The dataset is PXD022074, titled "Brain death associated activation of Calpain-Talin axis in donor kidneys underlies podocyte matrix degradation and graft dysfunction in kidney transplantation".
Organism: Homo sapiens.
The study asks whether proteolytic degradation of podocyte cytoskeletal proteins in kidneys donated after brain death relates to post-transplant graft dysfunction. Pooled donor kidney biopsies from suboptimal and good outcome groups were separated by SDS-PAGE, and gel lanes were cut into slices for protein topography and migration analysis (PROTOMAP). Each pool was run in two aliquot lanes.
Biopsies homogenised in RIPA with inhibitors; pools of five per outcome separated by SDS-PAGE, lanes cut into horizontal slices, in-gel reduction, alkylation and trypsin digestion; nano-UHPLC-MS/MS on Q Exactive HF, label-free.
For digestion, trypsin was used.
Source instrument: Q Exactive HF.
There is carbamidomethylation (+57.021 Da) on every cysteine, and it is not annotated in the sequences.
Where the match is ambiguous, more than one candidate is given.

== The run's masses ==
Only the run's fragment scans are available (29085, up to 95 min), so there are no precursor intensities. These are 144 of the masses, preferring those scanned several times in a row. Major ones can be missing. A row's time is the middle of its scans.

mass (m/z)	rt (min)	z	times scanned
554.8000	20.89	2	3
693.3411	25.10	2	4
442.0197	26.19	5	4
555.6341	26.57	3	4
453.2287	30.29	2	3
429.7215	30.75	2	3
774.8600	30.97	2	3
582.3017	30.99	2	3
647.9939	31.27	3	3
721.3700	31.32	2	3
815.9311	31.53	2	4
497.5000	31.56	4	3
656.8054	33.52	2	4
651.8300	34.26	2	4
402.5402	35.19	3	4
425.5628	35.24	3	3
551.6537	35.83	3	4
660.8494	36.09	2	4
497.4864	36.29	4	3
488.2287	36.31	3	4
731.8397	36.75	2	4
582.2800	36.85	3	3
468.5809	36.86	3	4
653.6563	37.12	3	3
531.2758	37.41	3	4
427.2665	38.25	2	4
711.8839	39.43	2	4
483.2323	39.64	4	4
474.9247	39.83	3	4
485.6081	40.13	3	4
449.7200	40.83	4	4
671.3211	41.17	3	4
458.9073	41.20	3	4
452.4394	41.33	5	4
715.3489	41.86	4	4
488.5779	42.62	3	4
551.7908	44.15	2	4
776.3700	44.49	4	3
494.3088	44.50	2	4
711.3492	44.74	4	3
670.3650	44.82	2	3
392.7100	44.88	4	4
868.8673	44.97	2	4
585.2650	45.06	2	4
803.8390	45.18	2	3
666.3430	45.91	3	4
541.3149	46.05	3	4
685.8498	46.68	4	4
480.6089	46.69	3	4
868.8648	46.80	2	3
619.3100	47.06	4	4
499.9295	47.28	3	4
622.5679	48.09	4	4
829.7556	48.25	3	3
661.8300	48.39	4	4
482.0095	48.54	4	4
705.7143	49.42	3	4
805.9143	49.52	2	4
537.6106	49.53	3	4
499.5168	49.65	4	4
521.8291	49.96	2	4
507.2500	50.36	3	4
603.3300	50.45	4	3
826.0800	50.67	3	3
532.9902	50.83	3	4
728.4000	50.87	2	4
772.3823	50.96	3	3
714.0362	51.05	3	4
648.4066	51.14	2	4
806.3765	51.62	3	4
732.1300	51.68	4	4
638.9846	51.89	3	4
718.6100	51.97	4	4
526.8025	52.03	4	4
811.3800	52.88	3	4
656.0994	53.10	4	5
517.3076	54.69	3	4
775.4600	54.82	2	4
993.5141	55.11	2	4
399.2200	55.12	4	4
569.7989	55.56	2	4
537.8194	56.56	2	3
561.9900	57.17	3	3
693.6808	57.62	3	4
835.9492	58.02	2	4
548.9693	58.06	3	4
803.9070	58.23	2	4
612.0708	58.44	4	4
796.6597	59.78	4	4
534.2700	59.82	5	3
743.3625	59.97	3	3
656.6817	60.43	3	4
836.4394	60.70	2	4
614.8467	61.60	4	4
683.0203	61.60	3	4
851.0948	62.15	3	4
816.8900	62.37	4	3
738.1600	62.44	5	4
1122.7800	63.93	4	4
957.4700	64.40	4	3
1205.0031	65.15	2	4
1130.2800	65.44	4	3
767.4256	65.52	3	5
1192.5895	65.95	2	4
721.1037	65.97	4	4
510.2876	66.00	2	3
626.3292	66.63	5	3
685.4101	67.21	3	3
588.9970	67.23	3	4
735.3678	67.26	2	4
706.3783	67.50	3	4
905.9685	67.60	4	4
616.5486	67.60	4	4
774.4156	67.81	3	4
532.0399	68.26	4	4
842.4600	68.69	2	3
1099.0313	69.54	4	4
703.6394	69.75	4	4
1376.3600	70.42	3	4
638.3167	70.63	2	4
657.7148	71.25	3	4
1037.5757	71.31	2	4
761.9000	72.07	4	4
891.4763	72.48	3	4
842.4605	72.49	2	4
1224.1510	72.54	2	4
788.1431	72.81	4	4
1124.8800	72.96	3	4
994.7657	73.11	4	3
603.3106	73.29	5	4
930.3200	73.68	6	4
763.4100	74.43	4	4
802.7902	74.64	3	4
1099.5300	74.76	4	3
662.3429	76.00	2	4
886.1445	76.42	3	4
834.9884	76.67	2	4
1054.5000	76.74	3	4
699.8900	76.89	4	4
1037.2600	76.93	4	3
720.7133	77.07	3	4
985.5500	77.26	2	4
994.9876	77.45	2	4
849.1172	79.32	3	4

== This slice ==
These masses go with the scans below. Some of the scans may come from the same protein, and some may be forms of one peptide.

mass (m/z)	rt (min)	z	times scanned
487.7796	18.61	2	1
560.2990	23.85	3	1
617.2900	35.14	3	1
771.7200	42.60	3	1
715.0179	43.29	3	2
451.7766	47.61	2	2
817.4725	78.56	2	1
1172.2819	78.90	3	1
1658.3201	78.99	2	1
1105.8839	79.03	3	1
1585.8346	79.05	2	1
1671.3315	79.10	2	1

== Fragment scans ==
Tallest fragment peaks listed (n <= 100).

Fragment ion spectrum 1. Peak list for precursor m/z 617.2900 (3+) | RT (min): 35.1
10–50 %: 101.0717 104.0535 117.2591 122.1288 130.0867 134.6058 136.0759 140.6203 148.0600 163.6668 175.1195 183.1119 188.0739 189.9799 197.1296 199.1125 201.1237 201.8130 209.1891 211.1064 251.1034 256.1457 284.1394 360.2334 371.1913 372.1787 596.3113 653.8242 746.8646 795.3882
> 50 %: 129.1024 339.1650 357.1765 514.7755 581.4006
Marked peaks: 175.1195 = y1 +R | 360.2334 = y3 +KG | 514.7755 = y9++ | 596.3113 = y10++ +Y | 653.8242 = y11++ +D | 746.8646 = y12++ +W | 795.3882 = y13++ +P | 101.0717 = Imm-Q | 104.0535 = Imm-M | 136.0759 = Imm-Y
Ranking: {"MEPWDYPAKQEDKGR": 0.99}
Source protein: Small ribosomal subunit protein mS34 (MRPS34, P82930)

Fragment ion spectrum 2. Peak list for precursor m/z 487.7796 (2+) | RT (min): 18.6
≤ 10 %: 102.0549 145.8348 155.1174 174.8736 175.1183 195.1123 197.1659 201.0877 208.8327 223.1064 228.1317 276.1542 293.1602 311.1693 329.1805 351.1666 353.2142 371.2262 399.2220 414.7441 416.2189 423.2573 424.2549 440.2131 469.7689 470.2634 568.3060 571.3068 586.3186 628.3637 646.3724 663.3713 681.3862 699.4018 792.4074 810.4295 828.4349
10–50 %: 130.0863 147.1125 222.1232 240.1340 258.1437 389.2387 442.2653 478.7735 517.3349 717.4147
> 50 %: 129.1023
Marked peaks: 147.1125 = y1 +K | 276.1542 = y2 +E | 389.2387 = y3 +L | 517.3349 = y4 +K | 646.3724 = y5 +E | 717.4147 = y6 +A | 423.2573 = y7++ +K | 258.1437 = b2 +EK | 329.1805 = b3 +A | 586.3186 = b5 +EK | 699.4018 = b6 +L | 828.4349 = b7 +E | 129.1023 = y1-H2O | 130.0863 = y1-NH3 | 371.2262 = y3-H2O | 628.3637 = y5-H2O | 414.7441 = y7-NH3++ | 240.1340 = b2-H2O | 311.1693 = b3-H2O | 440.2131 = b4-H2O | 568.3060 = b5-H2O | 681.3862 = b6-H2O | 810.4295 = b7-H2O | 102.0549 = a1 | 478.7735 = p-H2O++ | 201.0877 = internal AE | 442.2653 = internal AEKL
Ranking: {"EKAEKLEK": 0.99}
Source protein: Protein SCO1 homolog, mitochondrial (SCO1, O75880)

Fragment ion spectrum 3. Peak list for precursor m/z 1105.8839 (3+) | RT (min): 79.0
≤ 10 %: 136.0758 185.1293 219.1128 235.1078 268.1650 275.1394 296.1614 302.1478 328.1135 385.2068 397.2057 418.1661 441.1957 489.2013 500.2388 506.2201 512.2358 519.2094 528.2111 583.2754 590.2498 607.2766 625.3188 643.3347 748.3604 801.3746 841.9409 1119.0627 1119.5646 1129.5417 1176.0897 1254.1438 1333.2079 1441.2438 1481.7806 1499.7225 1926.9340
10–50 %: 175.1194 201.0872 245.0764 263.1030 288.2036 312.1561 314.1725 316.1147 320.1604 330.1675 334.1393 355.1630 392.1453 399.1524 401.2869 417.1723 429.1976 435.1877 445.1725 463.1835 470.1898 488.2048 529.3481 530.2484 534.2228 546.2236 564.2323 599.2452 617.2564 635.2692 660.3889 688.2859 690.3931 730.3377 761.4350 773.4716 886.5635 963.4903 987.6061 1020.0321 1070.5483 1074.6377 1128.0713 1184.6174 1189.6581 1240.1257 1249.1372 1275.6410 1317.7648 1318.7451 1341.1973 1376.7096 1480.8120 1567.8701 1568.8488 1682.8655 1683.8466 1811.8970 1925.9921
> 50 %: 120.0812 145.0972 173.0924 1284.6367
Marked peaks: 175.1194 = y1 +R | 288.2036 = y2 +L | 401.2869 = y3 +L | 529.3481 = y4 +Q | 660.3889 = y5 +M | 773.4716 = y6 +I | 886.5635 = y7 +L | 987.6061 = y8 +T | 1074.6377 = y9 +S | 1189.6581 = y10 +D | 1317.7648 = y11 +K | 1480.8120 = y12 +Y | 1567.8701 = y13 +S | 1682.8655 = y14 +D | 841.9409 = y14++ | 1811.8970 = y15 +E | 1925.9921 = y16 +N | 963.4903 = y16++ | 1020.0321 = y17++ +L | 1070.5483 = y18++ +T | 1128.0713 = y19++ +D | 1184.6174 = y20++ +L | 1249.1372 = y21++ +E | 1284.6367 = y22++ +A | 1341.1973 = y23++ +I | 1376.7096 = y24++ +A | 1441.2438 = y25++ +E | 173.0924 = b2 +TA | 320.1604 = b3 +F | 435.1877 = b4 +D | 564.2323 = b5 +E | 635.2692 = b6 +A | 748.3604 = b7 +I | 1119.0627 = y19-H2O++ | 1119.5646 = y19-NH3++ | 1176.0897 = y20-NH3++ | 1240.1257 = y21-H2O++ | 1275.6410 = y22-H2O++ | 302.1478 = b3-H2O | 417.1723 = b4-H2O | 546.2236 = b5-H2O | 617.2564 = b6-H2O | 730.3377 = b7-H2O | 801.3746 = b8-H2O | 145.0972 = a2 | 607.2766 = a6 | 185.1293 = internal AI | 201.0872 = internal EA | 219.1128 = internal AF | 235.1078 = internal FD-CO | 245.0764 = internal DE | 263.1030 = internal FD | 296.1614 = internal EAI-H2O | 312.1561 = internal LDT-H2O | 314.1725 = internal EAI | 316.1147 = internal DEA | 330.1675 = internal LDT | 334.1393 = internal AFD | 385.2068 = internal EAIA | 392.1453 = internal FDE | 429.1976 = internal DEAI | 463.1835 = internal AFDE | 120.0812 = Imm-F | 136.0758 = Imm-Y
Ranking: {"TAFDEAIAELDTLNEDSYKDSTLIMQLLR": 0.99}
Source protein: 14-3-3 protein theta (YWHAQ, P27348)

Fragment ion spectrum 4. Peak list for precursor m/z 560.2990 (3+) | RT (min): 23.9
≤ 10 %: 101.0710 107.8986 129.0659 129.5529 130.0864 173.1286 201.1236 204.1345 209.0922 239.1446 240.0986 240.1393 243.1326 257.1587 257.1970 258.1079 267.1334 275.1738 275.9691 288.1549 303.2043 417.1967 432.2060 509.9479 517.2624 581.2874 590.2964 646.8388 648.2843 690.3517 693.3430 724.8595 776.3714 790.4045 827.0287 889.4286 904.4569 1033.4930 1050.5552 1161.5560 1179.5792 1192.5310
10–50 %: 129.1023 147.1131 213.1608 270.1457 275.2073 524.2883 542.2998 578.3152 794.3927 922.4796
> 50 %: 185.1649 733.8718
Marked peaks: 147.1131 = y1 +K | 275.2073 = y2 +K | 578.3152 = y5 +TSD | 693.3430 = y6 +D | 794.3927 = y7 +T | 922.4796 = y8 +K | 1050.5552 = y9 +Q | 1179.5792 = y10 +E | 590.2964 = y10++ | 646.8388 = y11++ +I | 690.3517 = y12++ +S | 733.8718 = y13++ +S | 790.4045 = y14++ +I | 213.1608 = b2 +VI | 129.1023 = y1-H2O | 130.0864 = y1-NH3 | 257.1970 = y2-H2O | 776.3714 = y7-H2O | 904.4569 = y8-H2O | 517.2624 = y9-NH3++ | 1161.5560 = y10-H2O | 581.2874 = y10-H2O++ | 724.8595 = y13-H2O++ | 185.1649 = a2 | 173.1286 = internal IS-CO | 201.1236 = internal IS | 240.0986 = internal EQ-H2O | 243.1326 = internal IE | 257.1587 = internal QK | 258.1079 = internal EQ | 270.1457 = internal ISS-H2O | 288.1549 = internal ISS | 417.1967 = internal SSIE | 432.2060 = internal TSDK | 101.0710 = Imm-Q
Ranking: {"VISSIEQKTDTSDKK": 0.99}
Source protein: 14-3-3 protein theta (YWHAQ, P27348)

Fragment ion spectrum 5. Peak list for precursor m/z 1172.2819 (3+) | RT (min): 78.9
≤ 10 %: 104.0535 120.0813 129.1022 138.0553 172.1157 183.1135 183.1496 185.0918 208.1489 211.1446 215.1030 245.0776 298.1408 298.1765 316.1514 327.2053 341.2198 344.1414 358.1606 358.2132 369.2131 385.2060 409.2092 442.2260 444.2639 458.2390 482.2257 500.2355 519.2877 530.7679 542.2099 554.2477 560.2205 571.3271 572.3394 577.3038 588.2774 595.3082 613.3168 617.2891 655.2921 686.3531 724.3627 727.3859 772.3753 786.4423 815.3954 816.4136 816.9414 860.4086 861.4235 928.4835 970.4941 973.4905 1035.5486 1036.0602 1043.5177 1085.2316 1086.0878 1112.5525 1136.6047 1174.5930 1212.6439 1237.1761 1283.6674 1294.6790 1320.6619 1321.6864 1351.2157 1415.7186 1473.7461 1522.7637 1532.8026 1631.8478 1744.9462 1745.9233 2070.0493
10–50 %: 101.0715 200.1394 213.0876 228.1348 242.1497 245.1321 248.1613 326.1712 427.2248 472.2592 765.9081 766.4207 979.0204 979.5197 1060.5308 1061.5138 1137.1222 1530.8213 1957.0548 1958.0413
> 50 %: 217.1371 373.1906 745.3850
Marked peaks: 248.1613 = y2 +TK | 519.2877 = y4 +RD | 745.3850 = y6 +PE | 860.4086 = y7 +D | 973.4905 = y8 +I | 1060.5308 = y9 +S | 530.7679 = y9++ | 1320.6619 = y11 +FI | 1530.8213 = y13 +PL | 765.9081 = y13++ | 1631.8478 = y14 +T | 1744.9462 = y15 +L | 1957.0548 = y17 +PD | 979.0204 = y17++ | 1035.5486 = y18++ +L | 1086.0878 = y19++ +T | 1136.6047 = y20++ +T | 245.1321 = b2 +MI | 373.1906 = b3 +Q | 472.2592 = b4 +V | 571.3271 = b5 +V | 686.3531 = b6 +D | 815.3954 = b7 +E | 928.4835 = b8 +I | 1043.5177 = b9 +D | 129.1022 = y1-H2O | 316.1514 = y5-NH3++ | 727.3859 = y6-H2O | 970.4941 = y17-NH3++ | 217.1371 = a2 | 444.2639 = a4 | 183.1496 = internal LP-CO | 185.0918 = internal PD-CO | 200.1394 = internal QV-CO | 211.1446 = internal LP | 213.0876 = internal PD | 215.1030 = internal VD | 228.1348 = internal QV | 242.1497 = internal IQ | 245.0776 = internal DE | 326.1712 = internal LPD | 327.2053 = internal QVV | 341.2198 = internal IQV | 358.1606 = internal DEI | 358.2132 = internal PLF | 101.0715 = Imm-Q | 104.0535 = Imm-M | 120.0813 = Imm-F | 979.5197 = y17++ isotope
Ranking: {"MIQVVDEIDSITTLPDLTPLFISIDPERDTK": 0.99}
Source protein: Protein SCO1 homolog, mitochondrial (SCO1, O75880)

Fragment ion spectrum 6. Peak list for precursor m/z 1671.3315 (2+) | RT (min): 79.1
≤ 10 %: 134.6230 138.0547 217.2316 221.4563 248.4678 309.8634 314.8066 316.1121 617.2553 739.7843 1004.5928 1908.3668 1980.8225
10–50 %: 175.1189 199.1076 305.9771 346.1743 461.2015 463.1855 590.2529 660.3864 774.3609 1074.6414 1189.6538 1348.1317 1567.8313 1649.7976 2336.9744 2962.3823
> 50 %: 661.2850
Marked peaks: 175.1189 = y1 +R | 660.3864 = y5 | 1074.6414 = y9 | 1189.6538 = y10 +D | 1567.8313 = y13 +SYK | 199.1076 = b2 +[Delta:H(2)C(2)]-TA | 346.1743 = b3 +F | 461.2015 = b4 +D | 590.2529 = b5 +E | 661.2850 = b6 +A | 774.3609 = b7 +I | 316.1121 = internal DEA | 463.1855 = internal AFDE
Ranking: {"[Delta:H(2)C(2)]-TAFDEAIAELDTLNEDSYKDSTLIMQLLR": 0.40}
Source protein: 14-3-3 protein theta (YWHAQ, P27348), if the peptide is right

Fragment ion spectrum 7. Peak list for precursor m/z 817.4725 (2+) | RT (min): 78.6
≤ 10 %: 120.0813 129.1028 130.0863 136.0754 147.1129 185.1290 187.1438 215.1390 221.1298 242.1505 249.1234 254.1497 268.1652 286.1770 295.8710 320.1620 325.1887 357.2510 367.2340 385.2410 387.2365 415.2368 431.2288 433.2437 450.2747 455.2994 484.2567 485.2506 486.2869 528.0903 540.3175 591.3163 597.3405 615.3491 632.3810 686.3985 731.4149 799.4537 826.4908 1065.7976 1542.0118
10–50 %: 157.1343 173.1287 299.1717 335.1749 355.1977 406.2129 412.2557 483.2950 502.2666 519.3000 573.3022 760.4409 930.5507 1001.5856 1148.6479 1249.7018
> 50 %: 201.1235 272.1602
Marked peaks: 147.1129 = y1 +K | 335.1749 = y3 +GM | 406.2129 = y4 +A | 519.3000 = y5 +L | 632.3810 = y6 +L | 760.4409 = y8 +GA | 930.5507 = y10 +IG | 1001.5856 = y11 +A | 1148.6479 = y12 +F | 1249.7018 = y13 +T | 201.1235 = b2 +SL | 272.1602 = b3 +A | 385.2410 = b4 +I | 486.2869 = b5 +T | 129.1028 = y1-H2O | 130.0863 = y1-NH3 | 502.2666 = y5-NH3 | 254.1497 = b3-H2O | 367.2340 = b4-H2O | 615.3491 = b6-H2O | 686.3985 = b7-H2O | 173.1287 = a2 | 357.2510 = a4 | 157.1343 = internal LA-CO | 185.1290 = internal LA | 187.1438 = internal IT-CO | 215.1390 = internal IT | 221.1298 = internal TF-CO | 242.1505 = internal AIG | 249.1234 = internal TF | 268.1652 = internal AIT-H2O | 286.1770 = internal AIT | 299.1717 = internal AIGG | 320.1620 = internal TFA | 433.2437 = internal AITF | 120.0813 = Imm-F
Ranking: {"SLAITFAIGGALLAGMK": 0.99}
Source protein: Protein SCO1 homolog, mitochondrial (SCO1, O75880)

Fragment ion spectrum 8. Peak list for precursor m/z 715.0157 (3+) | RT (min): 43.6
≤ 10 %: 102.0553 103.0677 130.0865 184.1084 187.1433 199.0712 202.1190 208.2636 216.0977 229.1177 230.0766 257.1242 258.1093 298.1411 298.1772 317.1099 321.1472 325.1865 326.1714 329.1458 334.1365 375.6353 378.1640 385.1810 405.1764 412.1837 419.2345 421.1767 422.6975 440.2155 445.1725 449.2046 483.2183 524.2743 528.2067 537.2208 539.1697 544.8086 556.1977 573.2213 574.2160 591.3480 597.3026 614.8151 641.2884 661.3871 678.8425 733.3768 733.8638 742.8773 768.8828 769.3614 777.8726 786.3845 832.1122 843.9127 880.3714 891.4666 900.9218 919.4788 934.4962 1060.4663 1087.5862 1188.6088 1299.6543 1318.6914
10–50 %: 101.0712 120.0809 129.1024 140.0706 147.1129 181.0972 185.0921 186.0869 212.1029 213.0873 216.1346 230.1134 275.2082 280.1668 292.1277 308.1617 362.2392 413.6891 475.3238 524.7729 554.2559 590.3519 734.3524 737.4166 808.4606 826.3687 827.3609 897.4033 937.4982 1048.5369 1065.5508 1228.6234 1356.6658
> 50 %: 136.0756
Marked peaks: 147.1129 = y1 +K | 275.2082 = y2 +K | 362.2392 = y3 +S | 475.3238 = y4 +I | 590.3519 = y5 +D | 737.4166 = y6 +F | 808.4606 = y7 +A | 937.4982 = y8 +E | 1065.5508 = y9 +Q | 1228.6234 = y10 +Y | 614.8151 = y10++ | 1299.6543 = y11 +A | 1356.6658 = y12 +G | 678.8425 = y12++ | 742.8773 = y13++ +Q | 786.3845 = y14++ +S | 900.9218 = y16++ +DN | 230.1134 = b2 +QT | 129.1024 = y1-H2O | 130.0865 = y1-NH3 | 919.4788 = y8-H2O | 1048.5369 = y9-NH3 | 524.2743 = y9-H2O++ | 524.7729 = y9-NH3++ | 733.8638 = y13-H2O++ | 734.3524 = y13-NH3++ | 777.8726 = y14-NH3++ | 212.1029 = b2-H2O | 213.0873 = b2-NH3 | 325.1865 = b3-H2O | 326.1714 = b3-NH3 | 440.2155 = b4-H2O | 554.2559 = b5-H2O | 641.2884 = b6-H2O | 826.3687 = b8-H2O | 827.3609 = b8-NH3 | 897.4033 = b9-H2O | 1060.4663 = b10-H2O | 101.0712 = a1 | 202.1190 = a2 | 186.0869 = internal QG | 216.0977 = internal SQ | 216.1346 = internal SK | 229.1177 = internal ID | 230.0766 = internal DN | 257.1242 = internal QGA | 258.1093 = internal QE | 292.1277 = internal YQ | 317.1099 = internal DNS | 329.1458 = internal QEA | 334.1365 = internal AFD | 102.0553 = Imm-E | 120.0809 = Imm-F | 136.0756 = Imm-Y
Ranking: {"QTIDNSQGAYQEAFDISKK": 0.99}
Source protein: 14-3-3 protein theta (YWHAQ, P27348)

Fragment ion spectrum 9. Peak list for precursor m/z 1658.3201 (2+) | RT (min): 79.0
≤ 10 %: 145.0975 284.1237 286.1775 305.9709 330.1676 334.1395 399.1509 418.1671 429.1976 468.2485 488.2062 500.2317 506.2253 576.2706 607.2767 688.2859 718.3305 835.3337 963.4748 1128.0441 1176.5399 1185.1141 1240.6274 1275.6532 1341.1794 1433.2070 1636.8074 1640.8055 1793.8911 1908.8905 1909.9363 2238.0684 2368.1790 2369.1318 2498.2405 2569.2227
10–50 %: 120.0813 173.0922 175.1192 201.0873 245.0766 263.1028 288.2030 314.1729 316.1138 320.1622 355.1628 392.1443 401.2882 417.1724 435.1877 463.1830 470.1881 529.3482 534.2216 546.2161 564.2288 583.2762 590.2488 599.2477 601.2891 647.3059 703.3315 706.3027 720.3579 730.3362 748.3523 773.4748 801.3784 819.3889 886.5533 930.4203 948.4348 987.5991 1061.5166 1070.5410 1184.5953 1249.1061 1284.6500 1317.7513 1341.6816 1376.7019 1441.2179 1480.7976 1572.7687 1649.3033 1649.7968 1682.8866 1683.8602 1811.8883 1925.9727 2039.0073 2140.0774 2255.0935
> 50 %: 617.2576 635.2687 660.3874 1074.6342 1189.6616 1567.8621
The same neutral mass as scan 3, in a different charge state and at about the same time. The peaks in common include scan 3's y16, y16++, y18++, y20++, y22++, y23++, y24++ and y25++.
Marked peaks: 175.1192 = y1 +R | 288.2030 = y2 +L | 401.2882 = y3 +L | 529.3482 = y4 +Q | 660.3874 = y5 +M | 773.4748 = y6 +I | 886.5533 = y7 +L | 987.5991 = y8 +T | 1074.6342 = y9 +S | 1189.6616 = y10 +D | 1317.7513 = y11 +K | 1480.7976 = y12 +Y | 1567.8621 = y13 +S | 1682.8866 = y14 +D | 1811.8883 = y15 +E | 1925.9727 = y16 +N | 963.4748 = y16++ | 2039.0073 = y17 +L | 2140.0774 = y18 +T | 1070.5410 = y18++ | 2255.0935 = y19 +D | 1128.0441 = y19++ | 2368.1790 = y20 +L | 1184.5953 = y20++ | 1249.1061 = y21++ +E | 1284.6500 = y22++ +A | 1341.1794 = y23++ +I | 1376.7019 = y24++ +A | 1441.2179 = y25++ +E | 173.0922 = b2 +TA | 320.1622 = b3 +F | 435.1877 = b4 +D | 564.2288 = b5 +E | 635.2687 = b6 +A | 748.3523 = b7 +I | 819.3889 = b8 +A | 948.4348 = b9 +E | 1061.5166 = b10 +L | 1176.5399 = b11 +D | 1793.8911 = y15-H2O | 2238.0684 = y19-NH3 | 1240.6274 = y21-NH3++ | 1275.6532 = y22-H2O++ | 417.1724 = b4-H2O | 546.2161 = b5-H2O | 617.2576 = b6-H2O | 730.3362 = b7-H2O | 801.3784 = b8-H2O | 930.4203 = b9-H2O | 145.0975 = a2 | 607.2767 = a6 | 720.3579 = a7 | 1649.3033 = p-H2O++ | 1649.7968 = p-NH3++ | 201.0873 = internal EA | 245.0766 = internal DE | 263.1028 = internal FD | 314.1729 = internal EAI | 316.1138 = internal DEA | 330.1676 = internal LDT | 334.1395 = internal AFD | 392.1443 = internal FDE | 429.1976 = internal DEAI | 463.1830 = internal AFDE | 120.0813 = Imm-F | 1341.6816 = y23++ isotope
Ranking: {"TAFDEAIAELDTLNEDSYKDSTLIMQLLR": 0.99}
Source protein: 14-3-3 protein theta (YWHAQ, P27348)

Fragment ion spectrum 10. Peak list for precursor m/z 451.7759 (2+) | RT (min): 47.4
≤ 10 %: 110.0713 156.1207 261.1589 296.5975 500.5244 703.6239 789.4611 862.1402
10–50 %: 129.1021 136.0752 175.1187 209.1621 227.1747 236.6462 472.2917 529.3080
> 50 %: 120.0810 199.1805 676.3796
Marked peaks: 175.1187 = y1 +R | 472.2917 = y4 +PTV | 236.6462 = y4++ | 529.3080 = y5 +G | 676.3796 = y6 +F | 789.4611 = y7 +L | 227.1747 = b2 +LL | 209.1621 = b2-H2O | 199.1805 = a2 | 261.1589 = internal LF | 120.0810 = Imm-F
Ranking: {"LLFGPTVR": 0.99}
Source protein: Small ribosomal subunit protein uS2m (MRPS2, Q9Y399)

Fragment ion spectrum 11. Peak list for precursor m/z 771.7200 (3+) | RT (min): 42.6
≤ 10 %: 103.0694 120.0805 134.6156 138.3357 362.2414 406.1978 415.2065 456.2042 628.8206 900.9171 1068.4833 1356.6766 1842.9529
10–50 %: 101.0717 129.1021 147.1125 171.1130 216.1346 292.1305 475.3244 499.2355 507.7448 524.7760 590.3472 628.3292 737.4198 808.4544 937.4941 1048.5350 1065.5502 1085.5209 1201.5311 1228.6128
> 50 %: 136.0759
Relative to scan 8, the neutral mass is about 170.11 Da heavier. Recurring here: that scan's y5, y6, y7, y8, y9, y10, y12 and y16++.
Marked peaks: 147.1125 = y1 +K | 362.2414 = y3 +SK | 475.3244 = y4 +I | 590.3472 = y5 +D | 737.4198 = y6 +F | 808.4544 = y7 +A | 937.4941 = y8 +E | 1065.5502 = y9 +Q | 1228.6128 = y10 +Y | 1356.6766 = y12 +GA | 900.9171 = y16++ | 171.1130 = b1 +[Acetyl]-K | 628.3292 = b5 | 415.2065 = b7++ +NS | 507.7448 = b9++ +QG | 1085.5209 = b10 +A | 129.1021 = y1-H2O | 1048.5350 = y9-NH3 | 524.7760 = y9-NH3++ | 406.1978 = b7-H2O++ | 499.2355 = b9-NH3++ | 1068.4833 = b10-NH3 | 216.1346 = internal SK | 292.1305 = internal YQ | 101.0717 = Imm-Q | 120.0805 = Imm-F | 136.0759 = Imm-Y
Ranking: {"[Acetyl]-KQTIDNSQGAYQEAFDISKK": 0.90}
Source protein: 14-3-3 protein theta (YWHAQ, P27348)

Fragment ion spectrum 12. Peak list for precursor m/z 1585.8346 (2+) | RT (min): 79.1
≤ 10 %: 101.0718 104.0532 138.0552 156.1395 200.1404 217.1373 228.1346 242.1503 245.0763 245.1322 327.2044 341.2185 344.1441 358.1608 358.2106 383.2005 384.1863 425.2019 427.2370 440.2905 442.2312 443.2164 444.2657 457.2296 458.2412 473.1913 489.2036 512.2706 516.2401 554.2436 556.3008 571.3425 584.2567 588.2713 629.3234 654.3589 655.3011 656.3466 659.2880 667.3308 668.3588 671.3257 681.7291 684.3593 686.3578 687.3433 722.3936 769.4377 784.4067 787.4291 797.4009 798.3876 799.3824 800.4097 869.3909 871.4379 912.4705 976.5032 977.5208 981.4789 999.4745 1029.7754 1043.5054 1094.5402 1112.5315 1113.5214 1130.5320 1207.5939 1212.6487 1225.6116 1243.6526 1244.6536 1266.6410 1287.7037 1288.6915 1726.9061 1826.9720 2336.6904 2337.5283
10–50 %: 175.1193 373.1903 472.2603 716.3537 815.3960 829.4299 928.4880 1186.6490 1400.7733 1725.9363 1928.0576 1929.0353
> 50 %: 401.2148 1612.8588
Compared with scan 5, the neutral mass is about 344.17 Da lighter. Recurring here: that scan's b2, b3, b4, b6, b7, b8 and b9. Shifted by that mass: scan 5's y4 to 175.1193 (y1 here), y6 to 401.2148 (y3 here), y7 to 516.2401 (y4 here), y8 to 629.3234 (y5 here), y9 to 716.3537 (y6 here).
Marked peaks: 175.1193 = y1 +R | 401.2148 = y3 +PE | 516.2401 = y4 +D | 629.3234 = y5 +I | 716.3537 = y6 +S | 829.4299 = y7 +I | 976.5032 = y8 +F | 1186.6490 = y10 +PL | 1287.7037 = y11 +T | 1400.7733 = y12 +L | 1612.8588 = y14 +PD | 1725.9363 = y15 +L | 1826.9720 = y16 +T | 1928.0576 = y17 +T | 245.1322 = b2 +MI | 373.1903 = b3 +Q | 472.2603 = b4 +V | 686.3578 = b6 +VD | 815.3960 = b7 +E | 928.4880 = b8 +I | 1043.5054 = b9 +D | 1130.5320 = b10 +S | 383.2005 = y3-H2O | 384.1863 = y3-NH3 | 797.4009 = b7-H2O | 1112.5315 = b10-H2O | 1113.5214 = b10-NH3 | 1225.6116 = b11-H2O | 217.1373 = a2 | 444.2657 = a4 | 200.1404 = internal QV-CO | 228.1346 = internal QV | 242.1503 = internal IQ | 245.0763 = internal DE | 327.2044 = internal QVV | 341.2185 = internal IQV | 344.1441 = internal VDE | 358.1608 = internal DEI | 358.2106 = internal PLF | 442.2312 = internal QVVD | 443.2164 = internal VVDE | 457.2296 = internal VDEI | 473.1913 = internal DEID | 101.0718 = Imm-Q | 104.0532 = Imm-M
Ranking: {"MIQVVDEIDSITTLPDLTPLFISIDPER": 0.99}
Source protein: Protein SCO1 homolog, mitochondrial (SCO1, O75880)

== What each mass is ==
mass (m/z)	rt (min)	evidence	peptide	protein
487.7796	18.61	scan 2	EKAEKLEK	SCO1
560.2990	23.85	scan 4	VISSIEQKTDTSDKK	YWHAQ
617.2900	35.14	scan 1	MEPWDYPAKQEDKGR	MRPS34
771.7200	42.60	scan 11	[Acetyl]-KQTIDNSQGAYQEAFDISKK	YWHAQ
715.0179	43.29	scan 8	QTIDNSQGAYQEAFDISKK	YWHAQ
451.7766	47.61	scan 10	LLFGPTVR	MRPS2
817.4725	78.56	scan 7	SLAITFAIGGALLAGMK	SCO1
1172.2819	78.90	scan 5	MIQVVDEIDSITTLPDLTPLFISIDPERDTK	SCO1
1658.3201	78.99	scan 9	TAFDEAIAELDTLNEDSYKDSTLIMQLLR	YWHAQ
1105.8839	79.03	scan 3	TAFDEAIAELDTLNEDSYKDSTLIMQLLR	YWHAQ
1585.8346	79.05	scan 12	MIQVVDEIDSITTLPDLTPLFISIDPER	SCO1
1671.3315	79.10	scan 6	[Delta:H(2)C(2)]-TAFDEAIAELDTLNEDSYKDSTLIMQLLR (only a guess)	YWHAQ, if the peptide is right

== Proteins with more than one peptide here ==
- Scans 2, 5, 7 and 12: 4 peptides of Protein SCO1 homolog, mitochondrial (SCO1, O75880). These scans cover residues 97-113, 118-125 and 180-210 of its 301 residues.
- Scans 3, 4, 8, 9 and 11: 4 peptides of 14-3-3 protein theta (YWHAQ, P27348). These scans cover residues 61-75, 139-158 and 194-222 of its 245 residues. Scan 6 may belong here too.